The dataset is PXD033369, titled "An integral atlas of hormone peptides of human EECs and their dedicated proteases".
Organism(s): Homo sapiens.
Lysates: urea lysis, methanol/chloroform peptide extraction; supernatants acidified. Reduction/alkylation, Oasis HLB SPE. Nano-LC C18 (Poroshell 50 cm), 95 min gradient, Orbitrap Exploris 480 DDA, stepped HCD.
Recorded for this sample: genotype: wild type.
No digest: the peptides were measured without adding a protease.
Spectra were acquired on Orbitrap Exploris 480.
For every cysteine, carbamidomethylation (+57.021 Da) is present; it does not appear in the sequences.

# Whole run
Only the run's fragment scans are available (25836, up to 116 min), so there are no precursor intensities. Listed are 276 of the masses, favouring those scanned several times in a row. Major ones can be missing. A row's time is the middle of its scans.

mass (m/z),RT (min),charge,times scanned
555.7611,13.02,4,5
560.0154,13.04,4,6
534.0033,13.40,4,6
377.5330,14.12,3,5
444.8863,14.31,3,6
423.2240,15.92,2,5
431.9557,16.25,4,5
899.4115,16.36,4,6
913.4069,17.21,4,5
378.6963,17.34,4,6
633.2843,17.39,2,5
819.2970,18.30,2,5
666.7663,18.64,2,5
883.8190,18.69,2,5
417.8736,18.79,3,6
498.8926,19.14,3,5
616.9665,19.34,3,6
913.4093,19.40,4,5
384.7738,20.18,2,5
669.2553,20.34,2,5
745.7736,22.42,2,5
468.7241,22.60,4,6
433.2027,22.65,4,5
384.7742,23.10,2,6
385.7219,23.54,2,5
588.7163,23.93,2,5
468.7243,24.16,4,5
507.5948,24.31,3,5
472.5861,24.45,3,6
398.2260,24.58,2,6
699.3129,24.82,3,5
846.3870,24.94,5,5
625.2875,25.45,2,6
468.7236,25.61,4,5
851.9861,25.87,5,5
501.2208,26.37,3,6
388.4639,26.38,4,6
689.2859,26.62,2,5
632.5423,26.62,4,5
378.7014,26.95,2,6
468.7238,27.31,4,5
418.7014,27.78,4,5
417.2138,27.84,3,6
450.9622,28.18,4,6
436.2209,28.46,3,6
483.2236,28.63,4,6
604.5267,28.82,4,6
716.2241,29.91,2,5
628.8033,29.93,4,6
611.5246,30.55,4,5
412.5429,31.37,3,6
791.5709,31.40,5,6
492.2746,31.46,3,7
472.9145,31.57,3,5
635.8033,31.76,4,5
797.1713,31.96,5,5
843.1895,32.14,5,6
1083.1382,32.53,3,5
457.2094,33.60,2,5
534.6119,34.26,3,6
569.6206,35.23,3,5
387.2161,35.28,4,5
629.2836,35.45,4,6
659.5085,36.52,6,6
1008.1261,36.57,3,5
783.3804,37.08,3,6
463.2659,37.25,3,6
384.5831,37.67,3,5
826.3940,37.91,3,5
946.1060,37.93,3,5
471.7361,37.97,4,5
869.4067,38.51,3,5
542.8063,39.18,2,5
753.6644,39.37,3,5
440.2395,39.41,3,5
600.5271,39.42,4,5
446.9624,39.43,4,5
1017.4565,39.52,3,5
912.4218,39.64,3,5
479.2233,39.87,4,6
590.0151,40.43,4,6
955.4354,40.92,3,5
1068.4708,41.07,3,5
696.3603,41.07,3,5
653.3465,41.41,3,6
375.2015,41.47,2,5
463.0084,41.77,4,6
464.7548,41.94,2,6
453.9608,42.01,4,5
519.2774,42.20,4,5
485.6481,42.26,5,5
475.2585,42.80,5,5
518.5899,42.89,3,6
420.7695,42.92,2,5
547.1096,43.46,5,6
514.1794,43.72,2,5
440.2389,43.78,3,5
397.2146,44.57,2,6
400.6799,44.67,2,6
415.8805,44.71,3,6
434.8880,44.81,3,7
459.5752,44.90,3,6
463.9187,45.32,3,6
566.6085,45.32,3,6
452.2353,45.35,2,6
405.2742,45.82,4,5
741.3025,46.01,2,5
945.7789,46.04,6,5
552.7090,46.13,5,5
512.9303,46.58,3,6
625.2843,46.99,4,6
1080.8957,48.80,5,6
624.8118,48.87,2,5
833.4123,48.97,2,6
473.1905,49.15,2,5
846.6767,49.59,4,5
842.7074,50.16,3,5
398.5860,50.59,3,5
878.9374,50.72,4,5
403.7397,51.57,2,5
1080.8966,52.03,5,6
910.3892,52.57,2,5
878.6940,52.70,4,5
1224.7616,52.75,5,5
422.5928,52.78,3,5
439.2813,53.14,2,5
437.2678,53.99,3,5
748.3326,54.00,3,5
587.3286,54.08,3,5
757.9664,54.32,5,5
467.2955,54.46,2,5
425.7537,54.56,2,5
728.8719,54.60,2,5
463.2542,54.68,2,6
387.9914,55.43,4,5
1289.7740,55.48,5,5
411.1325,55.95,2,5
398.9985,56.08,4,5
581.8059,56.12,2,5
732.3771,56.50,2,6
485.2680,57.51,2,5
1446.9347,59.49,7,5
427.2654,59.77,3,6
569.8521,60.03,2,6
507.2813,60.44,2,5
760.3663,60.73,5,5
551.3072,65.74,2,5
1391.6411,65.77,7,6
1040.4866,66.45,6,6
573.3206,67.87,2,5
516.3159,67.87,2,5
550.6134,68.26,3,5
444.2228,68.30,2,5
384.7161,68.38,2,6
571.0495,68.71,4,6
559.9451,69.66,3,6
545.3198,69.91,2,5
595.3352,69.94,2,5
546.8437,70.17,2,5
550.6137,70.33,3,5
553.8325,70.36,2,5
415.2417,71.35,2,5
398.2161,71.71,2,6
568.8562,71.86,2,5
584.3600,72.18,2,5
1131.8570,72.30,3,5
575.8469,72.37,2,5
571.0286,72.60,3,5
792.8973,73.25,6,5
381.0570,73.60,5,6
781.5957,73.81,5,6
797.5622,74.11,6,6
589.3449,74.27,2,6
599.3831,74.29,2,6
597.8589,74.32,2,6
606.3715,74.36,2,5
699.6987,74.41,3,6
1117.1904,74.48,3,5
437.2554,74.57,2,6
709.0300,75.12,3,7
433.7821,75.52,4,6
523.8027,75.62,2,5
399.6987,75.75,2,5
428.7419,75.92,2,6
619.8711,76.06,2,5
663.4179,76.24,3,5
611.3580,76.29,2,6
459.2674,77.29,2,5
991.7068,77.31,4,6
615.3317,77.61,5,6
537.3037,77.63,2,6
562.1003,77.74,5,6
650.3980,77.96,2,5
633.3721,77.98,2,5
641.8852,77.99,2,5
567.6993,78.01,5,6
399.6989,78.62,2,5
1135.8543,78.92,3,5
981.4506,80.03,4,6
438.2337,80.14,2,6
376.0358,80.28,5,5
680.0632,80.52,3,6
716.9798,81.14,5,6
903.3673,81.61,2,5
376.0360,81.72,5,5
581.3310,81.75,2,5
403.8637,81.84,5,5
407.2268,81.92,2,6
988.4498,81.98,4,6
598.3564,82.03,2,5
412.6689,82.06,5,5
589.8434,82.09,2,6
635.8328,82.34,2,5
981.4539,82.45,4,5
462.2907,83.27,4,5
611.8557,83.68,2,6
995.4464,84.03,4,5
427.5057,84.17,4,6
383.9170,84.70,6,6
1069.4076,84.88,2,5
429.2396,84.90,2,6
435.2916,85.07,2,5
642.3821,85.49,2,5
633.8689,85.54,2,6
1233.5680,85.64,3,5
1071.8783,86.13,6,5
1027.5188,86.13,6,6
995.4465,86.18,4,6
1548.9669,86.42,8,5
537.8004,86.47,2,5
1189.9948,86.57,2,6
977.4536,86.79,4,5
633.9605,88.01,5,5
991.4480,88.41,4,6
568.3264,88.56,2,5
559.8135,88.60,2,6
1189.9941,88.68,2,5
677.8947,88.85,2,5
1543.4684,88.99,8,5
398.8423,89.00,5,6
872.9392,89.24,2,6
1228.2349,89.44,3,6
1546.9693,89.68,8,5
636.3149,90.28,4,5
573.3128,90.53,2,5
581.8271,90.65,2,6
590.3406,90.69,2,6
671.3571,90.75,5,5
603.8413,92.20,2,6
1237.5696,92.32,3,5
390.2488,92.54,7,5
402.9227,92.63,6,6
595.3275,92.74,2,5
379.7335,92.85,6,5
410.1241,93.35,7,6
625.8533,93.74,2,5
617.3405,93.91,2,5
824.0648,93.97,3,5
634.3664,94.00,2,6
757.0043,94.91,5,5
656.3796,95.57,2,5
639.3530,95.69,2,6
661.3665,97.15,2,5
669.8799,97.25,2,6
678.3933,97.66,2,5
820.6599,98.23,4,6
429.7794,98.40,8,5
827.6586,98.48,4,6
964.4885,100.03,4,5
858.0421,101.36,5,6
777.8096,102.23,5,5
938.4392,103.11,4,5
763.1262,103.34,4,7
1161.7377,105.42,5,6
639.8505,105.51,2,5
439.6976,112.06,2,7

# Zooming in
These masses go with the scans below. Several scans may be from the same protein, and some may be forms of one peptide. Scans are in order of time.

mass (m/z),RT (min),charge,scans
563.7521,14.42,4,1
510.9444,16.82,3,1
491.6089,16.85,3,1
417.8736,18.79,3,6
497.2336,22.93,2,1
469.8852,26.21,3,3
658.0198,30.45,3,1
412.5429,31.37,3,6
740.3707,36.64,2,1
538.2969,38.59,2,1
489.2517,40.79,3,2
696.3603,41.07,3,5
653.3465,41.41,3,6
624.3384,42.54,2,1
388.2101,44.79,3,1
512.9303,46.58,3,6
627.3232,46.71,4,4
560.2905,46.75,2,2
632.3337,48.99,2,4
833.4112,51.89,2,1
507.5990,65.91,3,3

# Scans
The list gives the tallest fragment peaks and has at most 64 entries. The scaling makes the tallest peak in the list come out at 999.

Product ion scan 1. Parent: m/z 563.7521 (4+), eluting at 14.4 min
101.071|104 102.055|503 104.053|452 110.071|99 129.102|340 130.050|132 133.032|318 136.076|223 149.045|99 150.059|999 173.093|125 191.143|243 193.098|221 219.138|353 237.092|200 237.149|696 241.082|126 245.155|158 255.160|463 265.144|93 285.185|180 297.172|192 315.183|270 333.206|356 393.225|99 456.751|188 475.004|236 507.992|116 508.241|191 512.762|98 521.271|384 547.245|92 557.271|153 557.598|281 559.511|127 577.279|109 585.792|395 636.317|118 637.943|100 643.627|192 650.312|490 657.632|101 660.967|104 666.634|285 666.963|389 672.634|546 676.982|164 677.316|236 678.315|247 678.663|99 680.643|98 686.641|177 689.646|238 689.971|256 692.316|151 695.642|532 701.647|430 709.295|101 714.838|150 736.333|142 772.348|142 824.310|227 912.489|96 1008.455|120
Peaks accounted for:
y1 150.059
b17³⁺ 672.634
immonium E 102.055
b11²⁺ 650.312
immonium M 104.053
b18³⁺ 701.647
b10²⁺ 585.792
b9²⁺ 521.271
y7 824.310
y2 237.092
b16³⁺ 643.627
b8²⁺ 456.751
b12²⁺ 714.838
b13²⁺ 772.348
a2 173.093
b17²⁺ 1008.455
b10-NH3²⁺ 577.279
immonium Q 101.071
y6 709.295
b9-NH3²⁺ 512.762
b8 912.489
First choice: AEKRLEGQEEEEDNRDSSM 99%

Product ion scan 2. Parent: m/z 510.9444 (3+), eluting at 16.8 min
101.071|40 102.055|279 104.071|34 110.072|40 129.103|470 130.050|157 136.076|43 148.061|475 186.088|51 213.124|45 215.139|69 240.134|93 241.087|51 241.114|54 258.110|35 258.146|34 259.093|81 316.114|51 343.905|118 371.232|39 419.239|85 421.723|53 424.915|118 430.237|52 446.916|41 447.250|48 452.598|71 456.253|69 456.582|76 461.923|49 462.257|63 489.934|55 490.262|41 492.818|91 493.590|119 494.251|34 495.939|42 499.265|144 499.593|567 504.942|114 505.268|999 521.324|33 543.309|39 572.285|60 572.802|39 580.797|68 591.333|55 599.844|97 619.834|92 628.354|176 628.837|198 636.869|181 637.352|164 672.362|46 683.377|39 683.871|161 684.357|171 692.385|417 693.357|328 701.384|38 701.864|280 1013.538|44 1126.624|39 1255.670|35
Peaks accounted for:
p-NH3³⁺ 505.268
y1 148.061
b12²⁺ 692.385
y12-NH3²⁺ 693.357
y12²⁺ 701.864
immonium E 102.055
y11-NH3²⁺ 628.837
b11²⁺ 628.354
y11²⁺ 637.352
b12-NH3²⁺ 683.871
y1-H2O 130.050
p-H2O³⁺ 504.942
b10²⁺ 599.844
b2-H2O 240.134
b11-NH3²⁺ 619.834
y2-NH3 259.093
internal LT 215.139
y10²⁺ 580.797
y10-NH3²⁺ 572.285
b10-NH3²⁺ 591.333
y7-NH3²⁺ 421.723
y7²⁺ 430.237
y3-NH3 316.114
internal GQ 186.088
b6 672.362
immonium Q 101.071
b3 371.232
b12-H2O²⁺ 683.377
b5 543.309
y2-H2O 258.110
y11-H2O 1255.670
b2 258.146
First choice: KELTAEKRLEGQE 99%

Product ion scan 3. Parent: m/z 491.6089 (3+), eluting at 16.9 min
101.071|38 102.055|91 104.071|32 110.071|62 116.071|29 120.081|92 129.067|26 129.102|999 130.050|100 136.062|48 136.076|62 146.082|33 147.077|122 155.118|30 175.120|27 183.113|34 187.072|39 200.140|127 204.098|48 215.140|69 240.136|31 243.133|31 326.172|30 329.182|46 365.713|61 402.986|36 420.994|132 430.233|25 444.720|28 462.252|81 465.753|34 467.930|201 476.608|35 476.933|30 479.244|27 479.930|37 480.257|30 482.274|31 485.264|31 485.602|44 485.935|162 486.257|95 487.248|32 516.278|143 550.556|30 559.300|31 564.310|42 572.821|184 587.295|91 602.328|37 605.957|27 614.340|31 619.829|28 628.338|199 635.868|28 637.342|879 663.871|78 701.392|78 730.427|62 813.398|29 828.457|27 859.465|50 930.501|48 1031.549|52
Peaks accounted for:
y11²⁺ 637.342
y12³⁺ 467.930
y11-H2O²⁺ 628.338
y10²⁺ 572.821
p-NH3³⁺ 485.935
y9²⁺ 516.278
b2 200.140
y1 147.077
y1-NH3 130.050
immonium E 102.055
b12²⁺ 663.871
y12²⁺ 701.392
internal LT 215.140
y6 730.427
y6²⁺ 365.713
y9 1031.549
y7 859.465
y2 204.098
y8 930.501
b3 329.182
p-H2O³⁺ 485.602
y10-NH3²⁺ 564.310
y2-NH3 187.072
immonium Q 101.071
y5 602.328
b2-NH3 183.113
y8²⁺ 465.753
internal EL 243.133
y1-H2O 129.067
y7²⁺ 430.233
First choice: AKELTAEKRLEGQ 99%

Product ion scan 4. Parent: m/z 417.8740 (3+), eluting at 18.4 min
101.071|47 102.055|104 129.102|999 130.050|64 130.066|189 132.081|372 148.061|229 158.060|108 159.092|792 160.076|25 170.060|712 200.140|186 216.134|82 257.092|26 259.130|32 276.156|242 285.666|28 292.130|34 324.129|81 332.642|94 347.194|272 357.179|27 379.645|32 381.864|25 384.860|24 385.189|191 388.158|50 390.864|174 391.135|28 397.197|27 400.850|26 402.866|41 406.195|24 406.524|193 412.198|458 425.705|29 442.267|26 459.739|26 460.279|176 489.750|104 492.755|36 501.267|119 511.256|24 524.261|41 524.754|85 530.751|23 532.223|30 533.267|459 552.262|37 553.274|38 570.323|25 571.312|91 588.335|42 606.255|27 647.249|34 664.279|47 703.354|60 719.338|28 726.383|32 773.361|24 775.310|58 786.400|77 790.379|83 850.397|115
Peaks accounted for:
immonium W 159.092
y9²⁺ 533.267
p-NH3³⁺ 412.198
y3 347.194
y2 276.156
y1 148.061
b3-NH3 385.189
y2-NH3²⁺ 130.066
internal AK 200.140
y4 460.279
y9-CH4SO²⁺ 501.267
y7 850.397
immonium E 102.055
y8²⁺ 489.750
b5²⁺ 332.642
y5-NH3 571.312
y9-NH3²⁺ 524.754
internal SK 216.134
b5-NH3²⁺ 324.129
y7-CH4SO 786.400
y1-H2O 130.050
y6 703.354
b6-NH3 775.310
b6-NH3²⁺ 388.158
b5 664.279
immonium Q 101.071
y5 588.335
y9-H2O²⁺ 524.261
b5-NH3 647.249
y2-NH3 259.130
b4-NH3 532.223
y7²⁺ 425.705
y5-H2O²⁺ 285.666
internal DQL 357.179
y4-H2O 442.267
y5-H2O 570.323
First choice: WSKM[+15.9949]DQLAKE 99%

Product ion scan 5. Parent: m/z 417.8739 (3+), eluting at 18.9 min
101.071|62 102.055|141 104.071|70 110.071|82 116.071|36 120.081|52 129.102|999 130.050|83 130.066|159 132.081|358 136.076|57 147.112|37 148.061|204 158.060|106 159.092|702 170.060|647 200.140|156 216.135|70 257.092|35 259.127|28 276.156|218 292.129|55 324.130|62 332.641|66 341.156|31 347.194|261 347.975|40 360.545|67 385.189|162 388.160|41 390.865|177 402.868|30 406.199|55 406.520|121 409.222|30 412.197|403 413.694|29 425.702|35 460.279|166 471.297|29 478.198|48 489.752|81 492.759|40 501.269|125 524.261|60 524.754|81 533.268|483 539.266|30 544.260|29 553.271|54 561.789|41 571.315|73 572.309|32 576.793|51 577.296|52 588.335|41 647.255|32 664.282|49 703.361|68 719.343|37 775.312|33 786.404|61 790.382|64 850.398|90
Same precursor as scan 4. Recurring here: that scan's y3, y4, y5, y6, y7, y7²⁺, y8²⁺ and y9²⁺.
Peaks accounted for:
immonium W 159.092
y9²⁺ 533.268
p-NH3³⁺ 412.197
y3 347.194
y2 276.156
y1 148.061
y4 460.279
b3-NH3 385.189
y2-NH3²⁺ 130.066
internal AK 200.140
immonium E 102.055
y9-CH4SO²⁺ 501.269
y7 850.398
y1-H2O 130.050
y8²⁺ 489.752
y9-NH3²⁺ 524.754
y5-NH3 571.315
internal SK 216.135
y6 703.361
b5²⁺ 332.641
immonium Q 101.071
b5-NH3²⁺ 324.130
y7-CH4SO 786.404
y9-H2O²⁺ 524.261
b5 664.282
internal SKM[+15.9949]D 478.198
b6-NH3²⁺ 388.160
y5 588.335
y7²⁺ 425.702
b6-NH3 775.312
b5-NH3 647.255
b9-NH3²⁺ 544.260
y2-NH3 259.127
First choice: WSKM[+15.9949]DQLAKE 99%

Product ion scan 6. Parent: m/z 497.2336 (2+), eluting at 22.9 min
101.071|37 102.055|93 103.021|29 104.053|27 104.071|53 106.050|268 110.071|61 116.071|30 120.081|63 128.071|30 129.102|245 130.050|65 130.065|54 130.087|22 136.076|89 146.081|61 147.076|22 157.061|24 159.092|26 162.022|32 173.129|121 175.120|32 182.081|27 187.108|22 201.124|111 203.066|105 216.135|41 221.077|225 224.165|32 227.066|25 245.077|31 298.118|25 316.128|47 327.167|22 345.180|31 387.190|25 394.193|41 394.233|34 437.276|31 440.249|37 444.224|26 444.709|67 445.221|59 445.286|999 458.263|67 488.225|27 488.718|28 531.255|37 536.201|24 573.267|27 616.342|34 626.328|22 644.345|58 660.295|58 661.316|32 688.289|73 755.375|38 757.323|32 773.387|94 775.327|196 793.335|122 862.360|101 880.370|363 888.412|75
Peaks accounted for:
y7 880.370
y1 106.050
y2 221.077
y6-H2O 775.327
y6 793.335
a2 173.129
b2 201.124
y2-H2O 203.066
y7-H2O 862.360
b6 773.387
immonium E 102.055
b7 888.412
b4 458.263
b7²⁺ 444.709
b5 644.345
internal EW 316.128
internal SK 216.135
b6-H2O 755.375
internal SKEW 531.255
b4-H2O 440.249
a5 616.342
internal SKE 345.180
internal ED 245.077
p-NH3²⁺ 488.718
internal KEWE 573.267
p-H2O²⁺ 488.225
internal KEW 444.224
immonium W 159.092
internal ED-H2O 227.066
internal EW-H2O 298.118
y4 536.201
internal SKE-H2O 327.167
b5-H2O 626.328
First choice: LSKEWEDS 95%

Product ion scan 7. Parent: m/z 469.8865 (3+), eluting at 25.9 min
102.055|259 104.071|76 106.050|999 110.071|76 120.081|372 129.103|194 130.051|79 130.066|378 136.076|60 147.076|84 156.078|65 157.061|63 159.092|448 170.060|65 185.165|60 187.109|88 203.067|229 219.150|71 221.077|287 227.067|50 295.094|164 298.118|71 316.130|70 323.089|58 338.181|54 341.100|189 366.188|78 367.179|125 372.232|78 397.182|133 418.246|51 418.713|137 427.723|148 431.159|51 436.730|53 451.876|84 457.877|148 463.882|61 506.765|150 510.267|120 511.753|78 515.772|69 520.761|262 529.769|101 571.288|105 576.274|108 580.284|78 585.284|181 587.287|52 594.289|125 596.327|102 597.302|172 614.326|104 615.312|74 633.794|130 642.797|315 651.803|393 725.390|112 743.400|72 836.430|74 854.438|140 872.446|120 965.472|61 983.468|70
Against scan 6, this peptide measures about 414.19 Da heavier. Recurring here: scan 6's y1 and y2. Shifted by that mass, divided by the ion's charge: scan 6's b2 to 615.312 (b5 here), b4 to 872.446 (b7 here), b7²⁺ to 651.803 (b10²⁺ here).
Peaks accounted for:
y1 106.050
immonium W 159.092
b10²⁺ 651.803
b10-H2O²⁺ 642.797
y2 221.077
b8-H2O²⁺ 520.761
a1 102.055
y2-H2O 203.067
b9-H2O²⁺ 585.284
b5-H2O 597.302
b7-H2O²⁺ 427.723
b7-H2O 854.438
b3-H2O 397.182
b9²⁺ 594.289
b7 872.446
b4-H2O 510.267
b6-H2O 725.390
b8²⁺ 529.769
b5 615.312
b6 743.400
internal EW-H2O 298.118
internal EW 316.130
p-H2O³⁺ 463.882
b7²⁺ 436.730
internal WED 431.159
First choice: EERLSKEWEDS 99%

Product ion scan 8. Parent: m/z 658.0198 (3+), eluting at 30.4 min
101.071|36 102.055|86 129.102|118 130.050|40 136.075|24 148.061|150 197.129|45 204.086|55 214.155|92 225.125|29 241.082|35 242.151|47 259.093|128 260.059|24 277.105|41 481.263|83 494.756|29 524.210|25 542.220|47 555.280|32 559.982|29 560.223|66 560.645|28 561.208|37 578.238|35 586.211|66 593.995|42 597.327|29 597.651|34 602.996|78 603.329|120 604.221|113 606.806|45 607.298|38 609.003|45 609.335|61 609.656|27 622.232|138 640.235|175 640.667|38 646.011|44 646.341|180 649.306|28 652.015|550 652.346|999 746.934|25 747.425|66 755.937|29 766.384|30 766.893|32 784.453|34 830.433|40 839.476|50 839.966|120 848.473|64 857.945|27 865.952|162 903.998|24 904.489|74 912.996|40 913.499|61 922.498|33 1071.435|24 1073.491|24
Relative to scan 2, the neutral mass is about 441.23 Da heavier. The peaks in common include that scan's y1. Shifted by that mass, divided by the ion's charge: that scan's b12²⁺ to 912.996 (b16²⁺ here), y12²⁺ to 922.498 (y16²⁺ here).
Peaks accounted for:
p-NH3³⁺ 652.346
p-H2O³⁺ 652.015
y15²⁺ 865.952
y1 148.061
y2-H2O 259.093
b15-NH3²⁺ 839.966
a2 214.155
immonium E 102.055
b16-NH3²⁺ 904.489
b13-NH3²⁺ 747.425
b15²⁺ 848.473
y16-H2O²⁺ 913.499
b15-H2O²⁺ 839.476
b2 242.151
y2 277.105
y14²⁺ 830.433
b16²⁺ 912.996
y1-H2O 130.050
a1 101.071
b7 784.453
y16²⁺ 922.498
y13²⁺ 766.384
y8²⁺ 494.756
b2-NH3 225.125
b13²⁺ 755.937
b13-H2O²⁺ 746.934
b16-H2O²⁺ 903.998
First choice: QLAKELTAEKRLEGQEE 99%

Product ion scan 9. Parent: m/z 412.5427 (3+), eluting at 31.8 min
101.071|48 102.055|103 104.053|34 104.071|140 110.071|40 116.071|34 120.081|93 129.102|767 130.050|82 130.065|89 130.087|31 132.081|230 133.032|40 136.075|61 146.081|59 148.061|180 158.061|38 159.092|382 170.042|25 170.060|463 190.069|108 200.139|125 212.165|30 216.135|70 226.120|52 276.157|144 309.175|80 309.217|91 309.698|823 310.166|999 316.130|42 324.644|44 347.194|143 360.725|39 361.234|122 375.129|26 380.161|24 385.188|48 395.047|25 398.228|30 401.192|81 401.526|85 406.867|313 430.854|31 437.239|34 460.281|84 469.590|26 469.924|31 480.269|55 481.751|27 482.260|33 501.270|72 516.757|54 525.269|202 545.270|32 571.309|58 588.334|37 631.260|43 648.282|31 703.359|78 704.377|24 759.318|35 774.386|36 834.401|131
Compared with scan 5, this peptide measures about 15.99 Da lighter. Recurring here: scan 5's y1, y2, y3, y4, y5 and y6. Moved by the same mass, divided by the ion's charge: scan 5's b5 to 648.282, b5²⁺ to 324.644, y7 to 834.401, y8²⁺ to 481.751, y9²⁺ to 525.269.
Peaks accounted for:
immonium W 159.092
p-NH3³⁺ 406.867
y9²⁺ 525.269
y1 148.061
y2 276.157
y3 347.194
y7 834.401
immonium E 102.055
y4 460.281
y1-H2O 130.050
y6 703.359
y5-NH3 571.309
y9-NH3²⁺ 516.757
b3-NH3 385.188
immonium Q 101.071
b5²⁺ 324.644
b5-NH3 631.260
b5-NH3²⁺ 316.130
y5 588.334
b6-NH3 759.318
immonium M 104.053
b5 648.282
y8²⁺ 481.751
b6-NH3²⁺ 380.161
First choice: WSKMDQLAKE 99%

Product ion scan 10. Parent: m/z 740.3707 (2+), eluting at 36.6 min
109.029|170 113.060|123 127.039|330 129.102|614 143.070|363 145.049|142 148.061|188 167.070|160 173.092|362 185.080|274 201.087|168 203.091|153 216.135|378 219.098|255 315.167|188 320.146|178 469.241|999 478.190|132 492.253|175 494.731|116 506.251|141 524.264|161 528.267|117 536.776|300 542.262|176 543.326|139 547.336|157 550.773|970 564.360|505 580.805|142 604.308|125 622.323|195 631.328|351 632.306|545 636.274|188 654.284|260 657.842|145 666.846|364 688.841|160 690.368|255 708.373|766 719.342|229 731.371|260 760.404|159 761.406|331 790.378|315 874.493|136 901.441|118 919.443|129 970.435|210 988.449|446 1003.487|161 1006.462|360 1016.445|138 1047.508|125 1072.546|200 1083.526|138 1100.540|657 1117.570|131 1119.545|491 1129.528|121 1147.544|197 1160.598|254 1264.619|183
Peaks accounted for:
y10-NH3²⁺ 550.773
p-CH4SO²⁺ 708.373
y10-NH3 1100.540
b2 216.135
b12²⁺ 666.846
b11²⁺ 631.328
y7 761.406
b7 790.378
p-H2O²⁺ 731.371
y2 219.098
y6 690.368
b10 1160.598
b6 719.342
b11-H2O²⁺ 622.323
y1 148.061
y11 1264.619
y3 320.146
y2-H2O 201.087
b9²⁺ 524.264
b12-H2O²⁺ 657.842
b10²⁺ 580.805
y8 874.493
y10 1117.570
b9 1047.508
b8-NH3 901.441
First choice: SKM[+15.9949]DQLAKELTAE 99%

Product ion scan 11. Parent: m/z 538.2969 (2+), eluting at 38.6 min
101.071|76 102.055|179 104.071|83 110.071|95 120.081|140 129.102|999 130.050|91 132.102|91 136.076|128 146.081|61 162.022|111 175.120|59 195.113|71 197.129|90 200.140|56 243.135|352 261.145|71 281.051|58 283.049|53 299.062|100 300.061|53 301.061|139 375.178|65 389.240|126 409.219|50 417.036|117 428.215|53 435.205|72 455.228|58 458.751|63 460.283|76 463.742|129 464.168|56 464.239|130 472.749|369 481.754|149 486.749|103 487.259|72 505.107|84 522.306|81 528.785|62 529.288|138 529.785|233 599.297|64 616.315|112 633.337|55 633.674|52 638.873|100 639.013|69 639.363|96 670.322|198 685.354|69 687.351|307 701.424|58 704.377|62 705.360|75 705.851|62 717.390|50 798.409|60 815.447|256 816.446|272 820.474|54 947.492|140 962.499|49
Peaks accounted for:
b8²⁺ 472.749
y2-H2O 243.135
b6 687.351
y7 816.446
b7 815.447
p-NH3²⁺ 529.785
b6-NH3 670.322
immonium E 102.055
y8 947.492
p-H2O²⁺ 529.288
b8-NH3²⁺ 464.239
b8-H2O²⁺ 463.742
y3 389.240
b5 616.315
y1 132.102
immonium Q 101.071
y4 460.283
y2 261.145
y6 701.424
internal AK 200.140
internal DQLA 428.215
First choice: KMDQLAKEL 99%

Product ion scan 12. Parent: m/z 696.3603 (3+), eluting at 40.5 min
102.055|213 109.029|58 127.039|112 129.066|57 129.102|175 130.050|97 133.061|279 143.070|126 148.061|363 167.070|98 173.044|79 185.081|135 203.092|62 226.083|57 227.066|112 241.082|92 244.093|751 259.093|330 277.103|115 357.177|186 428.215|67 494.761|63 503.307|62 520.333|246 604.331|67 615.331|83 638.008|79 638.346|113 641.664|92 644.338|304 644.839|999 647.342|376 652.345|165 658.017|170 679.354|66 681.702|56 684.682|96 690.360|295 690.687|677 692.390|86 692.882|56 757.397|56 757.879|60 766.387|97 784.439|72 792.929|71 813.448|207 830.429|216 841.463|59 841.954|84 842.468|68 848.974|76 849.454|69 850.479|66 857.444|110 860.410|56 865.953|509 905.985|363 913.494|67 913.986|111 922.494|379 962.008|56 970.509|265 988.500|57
Against scan 8, the neutral mass is about 115.02 Da heavier. Recurring here: scan 8's y1, y2, y8²⁺, y13²⁺, y14²⁺, y15²⁺ and y16²⁺. Shifted by that mass, divided by the ion's charge: that scan's b2 to 357.177 (b3 here), b13²⁺ to 813.448 (b14²⁺ here), b15²⁺ to 905.985 (b16²⁺ here).
Peaks accounted for:
b2 244.093
p-NH3³⁺ 690.687
y15²⁺ 865.953
y16²⁺ 922.494
y1 148.061
b16²⁺ 905.985
y2-H2O 259.093
p-H2O³⁺ 690.360
b9 970.509
y14²⁺ 830.429
immonium E 102.055
b14²⁺ 813.448
b3 357.177
y17³⁺ 658.017
y2 277.103
b2-NH3 227.066
y16-NH3²⁺ 913.986
y15-NH3²⁺ 857.444
y1-H2O 130.050
y13²⁺ 766.387
b12²⁺ 692.390
b15²⁺ 841.954
y16³⁺ 615.331
b4 428.215
y16-H2O²⁺ 913.494
y8²⁺ 494.761
y13-NH3²⁺ 757.879
y8 988.500
b2-H2O 226.083
y7 860.410
b17-NH3²⁺ 962.008
First choice: DQLAKELTAEKRLEGQEE 99%

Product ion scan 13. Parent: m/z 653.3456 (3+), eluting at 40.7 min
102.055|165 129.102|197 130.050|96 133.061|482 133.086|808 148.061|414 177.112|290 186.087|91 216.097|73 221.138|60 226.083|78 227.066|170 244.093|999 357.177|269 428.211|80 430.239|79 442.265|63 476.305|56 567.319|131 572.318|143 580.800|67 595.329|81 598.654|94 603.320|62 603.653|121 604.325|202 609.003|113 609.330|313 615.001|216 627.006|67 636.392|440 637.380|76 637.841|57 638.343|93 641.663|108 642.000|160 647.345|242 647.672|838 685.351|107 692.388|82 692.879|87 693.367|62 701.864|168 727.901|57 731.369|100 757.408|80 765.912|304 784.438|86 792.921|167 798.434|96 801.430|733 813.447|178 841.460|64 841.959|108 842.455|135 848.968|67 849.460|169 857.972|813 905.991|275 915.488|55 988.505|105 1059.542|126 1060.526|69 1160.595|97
Compared with scan 12, this peptide measures about 129.04 Da lighter. Recurring here: that scan's b2, b3, b4, b12²⁺, b14²⁺, b15²⁺, b16²⁺ and y1. Shifted by that mass, divided by the ion's charge: scan 12's y7 to 731.369 (y6 here), y8²⁺ to 430.239 (y7²⁺ here), y13²⁺ to 701.864 (y12²⁺ here), y14²⁺ to 765.912 (y13²⁺ here), y15²⁺ to 801.430 (y14²⁺ here).
Peaks accounted for:
b2 244.093
p-NH3³⁺ 647.672
y15²⁺ 857.972
y14²⁺ 801.430
y1 148.061
y13²⁺ 765.912
b16²⁺ 905.991
b3 357.177
p-H2O³⁺ 647.345
y16³⁺ 615.001
b14²⁺ 813.447
b2-NH3 227.066
y15-NH3²⁺ 849.460
y12²⁺ 701.864
y14-NH3²⁺ 792.921
immonium E 102.055
y15³⁺ 572.318
b15²⁺+i 842.455
y9 1059.542
b15²⁺ 841.959
b6 685.351
y8 988.505
y6 731.369
y10 1160.595
b7 798.434
y1-H2O 130.050
internal GQ 186.087
b12²⁺ 692.388
b4 428.211
y7²⁺ 430.239
b2-H2O 226.083
a2 216.097
y15-H2O²⁺ 848.968
y10²⁺ 580.800
y7-H2O 841.460
internal LAKE 442.265
First choice: DQLAKELTAEKRLEGQE 99%

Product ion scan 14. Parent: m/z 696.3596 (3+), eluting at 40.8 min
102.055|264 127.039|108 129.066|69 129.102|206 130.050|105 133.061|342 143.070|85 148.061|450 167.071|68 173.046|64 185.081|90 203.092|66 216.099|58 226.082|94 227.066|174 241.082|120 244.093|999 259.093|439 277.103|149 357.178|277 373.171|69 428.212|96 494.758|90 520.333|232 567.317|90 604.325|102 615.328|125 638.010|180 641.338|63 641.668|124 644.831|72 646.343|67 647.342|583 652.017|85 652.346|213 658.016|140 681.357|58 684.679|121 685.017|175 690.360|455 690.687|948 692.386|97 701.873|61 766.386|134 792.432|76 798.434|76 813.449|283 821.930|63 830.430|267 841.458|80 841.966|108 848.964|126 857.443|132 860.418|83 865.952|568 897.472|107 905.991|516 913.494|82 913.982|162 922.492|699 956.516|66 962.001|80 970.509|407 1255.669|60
The same precursor as scan 12 and at about the same time. Shared peaks include scan 12's y7, y8²⁺, y13²⁺, y14²⁺, y15²⁺, y16²⁺, y16³⁺ and y17³⁺.
Peaks accounted for:
b2 244.093
p-NH3³⁺ 690.687
y16²⁺ 922.492
y15²⁺ 865.952
b16²⁺ 905.991
p-H2O³⁺ 690.360
y1 148.061
y2-H2O 259.093
b14²⁺ 813.449
b3 357.178
y14²⁺ 830.430
immonium E 102.055
b2-NH3 227.066
y16-NH3²⁺ 913.982
y2 277.103
y17³⁺ 658.016
y13²⁺ 766.386
y15-NH3²⁺ 857.443
y16³⁺ 615.328
b15²⁺ 841.966
b16-NH3²⁺ 897.472
y1-H2O 130.050
b12²⁺ 692.386
b4 428.212
b2-H2O 226.082
y8²⁺ 494.758
y7 860.418
y16-H2O²⁺ 913.494
b17-NH3²⁺ 962.001
b7 798.434
a2 216.099
First choice: DQLAKELTAEKRLEGQEE 99%

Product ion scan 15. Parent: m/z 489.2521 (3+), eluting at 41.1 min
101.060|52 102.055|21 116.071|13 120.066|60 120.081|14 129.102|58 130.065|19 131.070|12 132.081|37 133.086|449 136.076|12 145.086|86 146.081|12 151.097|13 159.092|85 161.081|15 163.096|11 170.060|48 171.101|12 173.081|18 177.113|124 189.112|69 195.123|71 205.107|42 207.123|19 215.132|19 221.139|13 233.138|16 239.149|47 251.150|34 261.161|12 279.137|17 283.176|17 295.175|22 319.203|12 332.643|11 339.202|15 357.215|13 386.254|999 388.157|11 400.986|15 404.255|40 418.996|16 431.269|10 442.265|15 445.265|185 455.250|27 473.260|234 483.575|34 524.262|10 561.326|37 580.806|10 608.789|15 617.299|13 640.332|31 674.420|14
Relative to scan 4, this peptide measures about 214.13 Da heavier. The peaks in common include scan 4's b5²⁺. Moved by the same mass, divided by the ion's charge: that scan's y3 to 561.326 (y5 here), y9²⁺ to 640.332 (y11²⁺ here).
Peaks accounted for:
y4-NH3 473.260
immonium W 159.092
y1 120.066
y5 561.326
p-NH3³⁺ 483.575
y11²⁺ 640.332
y1-H2O 102.055
b10-NH3²⁺ 608.789
b10²⁺ 617.299
b5²⁺ 332.643
b6-NH3²⁺ 388.157
y9-NH3²⁺ 524.262
First choice: WSKM[+15.9949]DQLAKELT 99%

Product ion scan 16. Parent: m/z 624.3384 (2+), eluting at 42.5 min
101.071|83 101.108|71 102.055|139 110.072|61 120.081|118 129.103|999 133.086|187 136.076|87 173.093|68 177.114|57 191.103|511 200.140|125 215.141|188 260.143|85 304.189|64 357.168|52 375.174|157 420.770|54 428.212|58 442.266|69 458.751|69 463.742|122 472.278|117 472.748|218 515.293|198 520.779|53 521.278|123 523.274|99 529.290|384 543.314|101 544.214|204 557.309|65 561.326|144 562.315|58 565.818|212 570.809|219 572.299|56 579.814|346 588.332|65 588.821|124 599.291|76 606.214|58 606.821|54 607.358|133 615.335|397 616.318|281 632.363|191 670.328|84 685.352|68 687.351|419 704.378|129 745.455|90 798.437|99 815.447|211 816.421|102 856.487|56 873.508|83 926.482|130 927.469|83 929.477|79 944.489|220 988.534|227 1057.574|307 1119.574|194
Relative to scan 11, the neutral mass is about 172.08 Da heavier. Shared peaks include that scan's b5, b6, b7 and b8²⁺. Shifted by that mass: that scan's y1 to 304.189 (y3 here), y3 to 561.326 (y5 here), y4 to 632.363 (y6 here), y6 to 873.508 (y8 here), y7 to 988.534 (y9 here).
Peaks accounted for:
y2 191.103
b6 687.351
p-H2O²⁺ 615.335
b9²⁺ 529.290
b10²⁺ 579.814
b9 1057.574
b5 616.318
y9 988.534
b8 944.489
b10-H2O²⁺ 570.809
b8²⁺ 472.748
b7 815.447
y10 1119.574
y6 632.363
internal LT 215.141
b3 375.174
y5 561.326
immonium E 102.055
b8-H2O 926.482
internal AK 200.140
b8-H2O²⁺ 463.742
internal KELT 472.278
y5-H2O 543.314
y7 745.455
b2 260.143
b6-NH3 670.328
y8 873.508
immonium Q 101.071
b8-NH3 927.469
b5-NH3 599.291
a1 101.108
internal LAKE 442.266
y2-H2O 173.093
y3 304.189
internal DQLA 428.212
y8-NH3 856.487
b9-NH3²⁺ 520.779
First choice: KMDQLAKELTA 99%

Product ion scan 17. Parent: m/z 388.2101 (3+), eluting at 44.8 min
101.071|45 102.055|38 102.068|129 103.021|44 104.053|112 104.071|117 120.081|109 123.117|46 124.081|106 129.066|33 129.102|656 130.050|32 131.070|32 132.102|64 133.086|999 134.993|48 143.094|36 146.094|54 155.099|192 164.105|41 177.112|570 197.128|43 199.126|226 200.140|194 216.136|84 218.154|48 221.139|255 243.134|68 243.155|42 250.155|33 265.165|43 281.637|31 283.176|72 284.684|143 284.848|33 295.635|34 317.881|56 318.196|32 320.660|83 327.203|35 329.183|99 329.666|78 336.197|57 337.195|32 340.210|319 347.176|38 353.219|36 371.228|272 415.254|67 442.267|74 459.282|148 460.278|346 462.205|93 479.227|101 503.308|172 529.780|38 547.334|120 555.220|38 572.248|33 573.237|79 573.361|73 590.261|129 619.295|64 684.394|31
Peaks accounted for:
y4 460.278
y3-H2O 371.228
b5 590.261
immonium M 104.053
internal AKE 329.183
b4 462.205
b2 216.136
b5-NH3 573.237
y4-H2O 442.267
y5 573.361
y2-H2O 243.134
y1 132.102
immonium Q 101.071
immonium E 102.055
b3 347.176
y9-NH3²⁺ 529.780
b5²⁺ 295.635
b5-H2O 572.248
y6-NH3 684.394
First choice: SKMDQLAKEL 99%

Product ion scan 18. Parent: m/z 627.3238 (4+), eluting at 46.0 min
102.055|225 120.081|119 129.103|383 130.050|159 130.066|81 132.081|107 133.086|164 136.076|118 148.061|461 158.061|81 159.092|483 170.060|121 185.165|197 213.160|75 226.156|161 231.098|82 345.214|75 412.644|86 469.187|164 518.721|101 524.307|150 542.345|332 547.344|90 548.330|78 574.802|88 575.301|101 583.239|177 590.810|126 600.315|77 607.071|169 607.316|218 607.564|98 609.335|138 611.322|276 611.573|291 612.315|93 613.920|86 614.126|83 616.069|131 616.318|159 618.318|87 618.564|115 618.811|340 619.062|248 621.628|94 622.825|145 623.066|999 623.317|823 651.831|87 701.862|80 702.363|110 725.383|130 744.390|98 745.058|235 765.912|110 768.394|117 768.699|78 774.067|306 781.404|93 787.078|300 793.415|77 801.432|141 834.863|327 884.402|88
Relative to scan 13, this peptide measures about 548.25 Da heavier. Shared peaks include that scan's y1, y12²⁺, y13²⁺ and y14²⁺.
Peaks accounted for:
p-NH3⁴⁺ 623.066
p-NH3⁴⁺+i 623.317
immonium W 159.092
y1 148.061
y20³⁺ 774.067
b20³⁺ 787.078
p-CH4SO⁴⁺+i 611.573
p-CH4SO⁴⁺ 611.322
y19³⁺ 745.058
immonium E 102.055
y1-H2O 130.050
p-H2O⁴⁺ 622.825
y14²⁺ 801.432
b18³⁺ 725.383
y18³⁺ 702.363
y13²⁺ 765.912
b19³⁺ 744.390
y12²⁺ 701.862
First choice: WSKM[+15.9949]DQLAKELTAEKRLEGQE 90%

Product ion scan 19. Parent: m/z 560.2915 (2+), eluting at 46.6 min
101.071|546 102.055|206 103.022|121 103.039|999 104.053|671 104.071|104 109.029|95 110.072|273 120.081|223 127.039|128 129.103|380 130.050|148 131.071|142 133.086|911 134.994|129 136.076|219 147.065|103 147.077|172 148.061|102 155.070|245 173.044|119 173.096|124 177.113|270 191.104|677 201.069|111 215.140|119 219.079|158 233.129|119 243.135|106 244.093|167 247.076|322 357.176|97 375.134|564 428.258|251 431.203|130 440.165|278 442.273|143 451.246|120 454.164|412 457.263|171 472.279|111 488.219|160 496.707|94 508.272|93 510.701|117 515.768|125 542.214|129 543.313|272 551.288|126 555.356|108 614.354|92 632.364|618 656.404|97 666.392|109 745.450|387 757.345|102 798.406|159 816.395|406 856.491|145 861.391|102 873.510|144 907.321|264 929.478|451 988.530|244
Against scan 16, this peptide measures about 128.09 Da lighter. The peaks in common include that scan's y2, y6, y7, y8 and y9. Moved by the same mass, divided by the ion's charge: scan 16's b3 to 247.076 (b2 here), b5 to 488.219 (b4 here), b8 to 816.395 (b7 here), b9 to 929.478 (b8 here), b10²⁺ to 515.768 (b9²⁺ here).
Peaks accounted for:
y2 191.104
immonium M 104.053
y6 632.364
b3 375.134
immonium Q 101.071
b8 929.478
b7 816.395
y7 745.450
b2 247.076
y5-H2O 543.313
y9 988.530
immonium E 102.055
b4 488.219
a2 219.079
y8 873.510
p-H2O²⁺ 551.288
b9²⁺ 515.768
internal KELT 472.279
internal DQL 357.176
y6-H2O 614.354
First choice: MDQLAKELTA 99%

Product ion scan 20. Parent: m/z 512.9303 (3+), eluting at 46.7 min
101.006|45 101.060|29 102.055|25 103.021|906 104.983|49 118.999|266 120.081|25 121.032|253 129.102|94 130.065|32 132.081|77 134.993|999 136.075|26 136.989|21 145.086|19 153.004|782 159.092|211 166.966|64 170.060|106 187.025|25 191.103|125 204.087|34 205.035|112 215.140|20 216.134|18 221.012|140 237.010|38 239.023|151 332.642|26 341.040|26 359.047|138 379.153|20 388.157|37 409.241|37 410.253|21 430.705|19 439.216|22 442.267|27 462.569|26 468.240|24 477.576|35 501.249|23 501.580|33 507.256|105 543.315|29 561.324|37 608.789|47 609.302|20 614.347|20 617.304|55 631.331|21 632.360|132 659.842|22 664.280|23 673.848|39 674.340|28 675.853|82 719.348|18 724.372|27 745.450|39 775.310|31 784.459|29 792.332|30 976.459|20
Against scan 15, this peptide measures about 71.03 Da heavier. Recurring here: that scan's b5²⁺ and b10²⁺. Moved by the same mass, divided by the ion's charge: that scan's y1 to 191.103 (y2 here), y5 to 632.360 (y6 here), y11²⁺ to 675.853 (y12²⁺ here).
Peaks accounted for:
immonium W 159.092
y6 632.360
y2 191.103
p-NH3³⁺ 507.256
y12²⁺ 675.853
b10²⁺ 617.304
b10-NH3²⁺ 608.789
y7 745.450
b11²⁺ 673.848
y5 561.324
b6-NH3²⁺ 388.157
b6-NH3 775.310
b6 792.332
y5-H2O 543.315
b12²⁺ 724.372
b5²⁺ 332.642
immonium E 102.055
b5 664.280
b8 976.459
y6-H2O 614.347
First choice: WSKM[+15.9949]DQLAKELTA 99%

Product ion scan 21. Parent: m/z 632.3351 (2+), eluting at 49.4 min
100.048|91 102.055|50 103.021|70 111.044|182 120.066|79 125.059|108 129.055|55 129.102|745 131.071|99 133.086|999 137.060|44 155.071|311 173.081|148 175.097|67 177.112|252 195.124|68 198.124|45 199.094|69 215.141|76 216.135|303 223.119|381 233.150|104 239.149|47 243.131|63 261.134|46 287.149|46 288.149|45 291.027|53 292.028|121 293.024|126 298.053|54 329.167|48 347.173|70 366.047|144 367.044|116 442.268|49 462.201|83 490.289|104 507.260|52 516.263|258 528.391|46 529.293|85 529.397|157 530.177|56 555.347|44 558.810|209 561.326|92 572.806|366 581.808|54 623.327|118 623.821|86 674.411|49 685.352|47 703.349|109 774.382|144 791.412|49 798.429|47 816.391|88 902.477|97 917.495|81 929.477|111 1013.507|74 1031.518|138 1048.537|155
Compared with scan 17, this peptide measures about 101.05 Da heavier. The peaks in common include scan 17's b2, b3 and b4. Moved by the same mass: scan 17's y1 to 233.150 (y2 here), y4 to 561.326 (y5 here), y5 to 674.411 (y6 here).
Peaks accounted for:
b10²⁺ 572.806
b2 216.135
b9²⁺ 516.263
y9 1048.537
b7 774.382
b9 1031.518
p-H2O²⁺ 623.327
b6 703.349
y4 490.289
y2 233.150
b8 902.477
y5 561.326
p-NH3²⁺ 623.821
b4 462.201
y8 917.495
y1 120.066
y2-H2O 215.141
b9-H2O 1013.507
b3 347.173
b9-H2O²⁺ 507.260
y1-H2O 102.055
y6 674.411
internal LAKE 442.268
b3-H2O 329.167
b2-H2O 198.124
First choice: SKMDQLAKELT 99%

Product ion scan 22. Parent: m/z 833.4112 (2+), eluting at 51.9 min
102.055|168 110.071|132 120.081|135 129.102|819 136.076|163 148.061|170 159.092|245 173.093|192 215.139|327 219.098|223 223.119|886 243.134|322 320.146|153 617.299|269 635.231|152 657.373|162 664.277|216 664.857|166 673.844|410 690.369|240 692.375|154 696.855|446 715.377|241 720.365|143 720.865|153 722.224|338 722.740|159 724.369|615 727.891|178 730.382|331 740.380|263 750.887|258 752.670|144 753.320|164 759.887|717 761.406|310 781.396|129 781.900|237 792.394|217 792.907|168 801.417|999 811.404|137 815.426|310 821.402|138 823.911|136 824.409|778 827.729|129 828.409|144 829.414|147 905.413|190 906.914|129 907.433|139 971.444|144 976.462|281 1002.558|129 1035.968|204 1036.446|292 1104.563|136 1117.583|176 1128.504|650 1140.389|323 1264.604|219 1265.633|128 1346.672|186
Relative to scan 20, this peptide measures about 129.04 Da heavier. Recurring here: scan 20's b5, b8, b10²⁺, b11²⁺ and b12²⁺. Shifted by that mass, divided by the ion's charge: scan 20's y2 to 320.146 (y3 here), y5 to 690.369 (y6 here), y6 to 761.406 (y7 here), y12²⁺ to 740.380 (y13²⁺ here).
Peaks accounted for:
p-CH4SO²⁺ 801.417
p-H2O²⁺ 824.409
b13²⁺ 759.887
b12²⁺ 724.369
y12²⁺ 696.855
b11²⁺ 673.844
y7 761.406
b8 976.462
b10²⁺ 617.299
y13²⁺ 740.380
b13-H2O²⁺ 750.887
immonium W 159.092
y6 690.369
y2 219.098
y11 1264.604
b5 664.277
b7 905.413
b11 1346.672
y10 1117.583
y1 148.061
immonium E 102.055
y12-CH4SO²⁺ 664.857
y3 320.146
b9 1104.563
y9 1002.558
First choice: WSKM[+15.9949]DQLAKELTAE 99%

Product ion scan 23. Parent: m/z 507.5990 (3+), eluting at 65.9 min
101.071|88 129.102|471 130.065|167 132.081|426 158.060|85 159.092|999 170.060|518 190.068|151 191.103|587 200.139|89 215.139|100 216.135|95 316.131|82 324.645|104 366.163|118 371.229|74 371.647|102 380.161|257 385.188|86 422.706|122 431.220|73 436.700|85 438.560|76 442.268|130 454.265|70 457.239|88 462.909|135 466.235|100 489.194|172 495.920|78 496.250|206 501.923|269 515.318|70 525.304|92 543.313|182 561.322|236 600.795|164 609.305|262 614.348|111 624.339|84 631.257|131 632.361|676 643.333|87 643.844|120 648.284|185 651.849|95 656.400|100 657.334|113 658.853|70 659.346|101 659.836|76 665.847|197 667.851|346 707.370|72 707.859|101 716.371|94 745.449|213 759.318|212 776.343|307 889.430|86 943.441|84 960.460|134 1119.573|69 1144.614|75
Relative to scan 20, the neutral mass is about 15.99 Da lighter. Recurring here: scan 20's y2, y5, y6 and y7. Shifted by that mass, divided by the ion's charge: scan 20's b5 to 648.284, b5²⁺ to 324.645, b6 to 776.343, b8 to 960.460, b10²⁺ to 609.305.
Peaks accounted for:
immonium W 159.092
y6 632.361
y2 191.103
y12²⁺ 667.851
b6 776.343
p-NH3³⁺ 501.923
b10²⁺ 609.305
b6-NH3²⁺ 380.161
y5 561.322
y7 745.449
b6-NH3 759.318
b11²⁺ 665.847
b5 648.284
y5-H2O 543.313
b10-NH3²⁺ 600.795
b8 960.460
b5-NH3 631.257
internal LAKE 442.268
b11-NH3²⁺ 657.334
y6-H2O 614.348
b5²⁺ 324.645
y12-NH3²⁺ 659.346
b12-NH3²⁺ 707.859
internal LT 215.139
internal SK 216.135
b12²⁺ 716.371
internal AK 200.139
immonium Q 101.071
b7 889.430
b3-NH3 385.188
b7-NH3²⁺ 436.700
b8-NH3 943.441
y11²⁺ 624.339
b5-NH3²⁺ 316.131
internal KEL 371.229
b12-H2O²⁺ 707.370
y12-H2O²⁺ 658.853
y10 1119.573
First choice: WSKMDQLAKELTA 99%

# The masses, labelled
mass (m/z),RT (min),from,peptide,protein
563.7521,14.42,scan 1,AEKRLEGQEEEEDNRDSSM,CHGA
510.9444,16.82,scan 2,KELTAEKRLEGQE,CHGA
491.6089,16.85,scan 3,AKELTAEKRLEGQ,CHGA
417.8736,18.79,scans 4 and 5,WSKM[+15.9949]DQLAKE,CHGA
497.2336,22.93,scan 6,LSKEWEDS,CHGA
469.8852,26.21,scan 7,EERLSKEWEDS,CHGA
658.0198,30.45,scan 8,QLAKELTAEKRLEGQEE,CHGA
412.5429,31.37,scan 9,WSKMDQLAKE,CHGA
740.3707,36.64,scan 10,SKM[+15.9949]DQLAKELTAE,CHGA
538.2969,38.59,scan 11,KMDQLAKEL,CHGA
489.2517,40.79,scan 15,WSKM[+15.9949]DQLAKELT,CHGA
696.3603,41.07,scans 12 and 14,DQLAKELTAEKRLEGQEE,CHGA
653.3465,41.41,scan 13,DQLAKELTAEKRLEGQE,CHGA
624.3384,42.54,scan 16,KMDQLAKELTA,CHGA
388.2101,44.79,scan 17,SKMDQLAKEL,CHGA
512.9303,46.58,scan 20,WSKM[+15.9949]DQLAKELTA,CHGA
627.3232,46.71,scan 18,WSKM[+15.9949]DQLAKELTAEKRLEGQE,CHGA
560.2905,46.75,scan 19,MDQLAKELTA,CHGA
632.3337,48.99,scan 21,SKMDQLAKELT,CHGA
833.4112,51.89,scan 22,WSKM[+15.9949]DQLAKELTAE,CHGA
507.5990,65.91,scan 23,WSKMDQLAKELTA,CHGA

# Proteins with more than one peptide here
- Scans 1, 2, 3, 4, 5, 6, 7, 8, 9, 10, 11, 12, 13, 14, 15, 16, 17, 18, 19, 20, 21, 22 and 23: 19 peptides of Chromogranin-A (CHGA, P10645). These scans cover residues 329-339 and 342-372 of its 457 residues.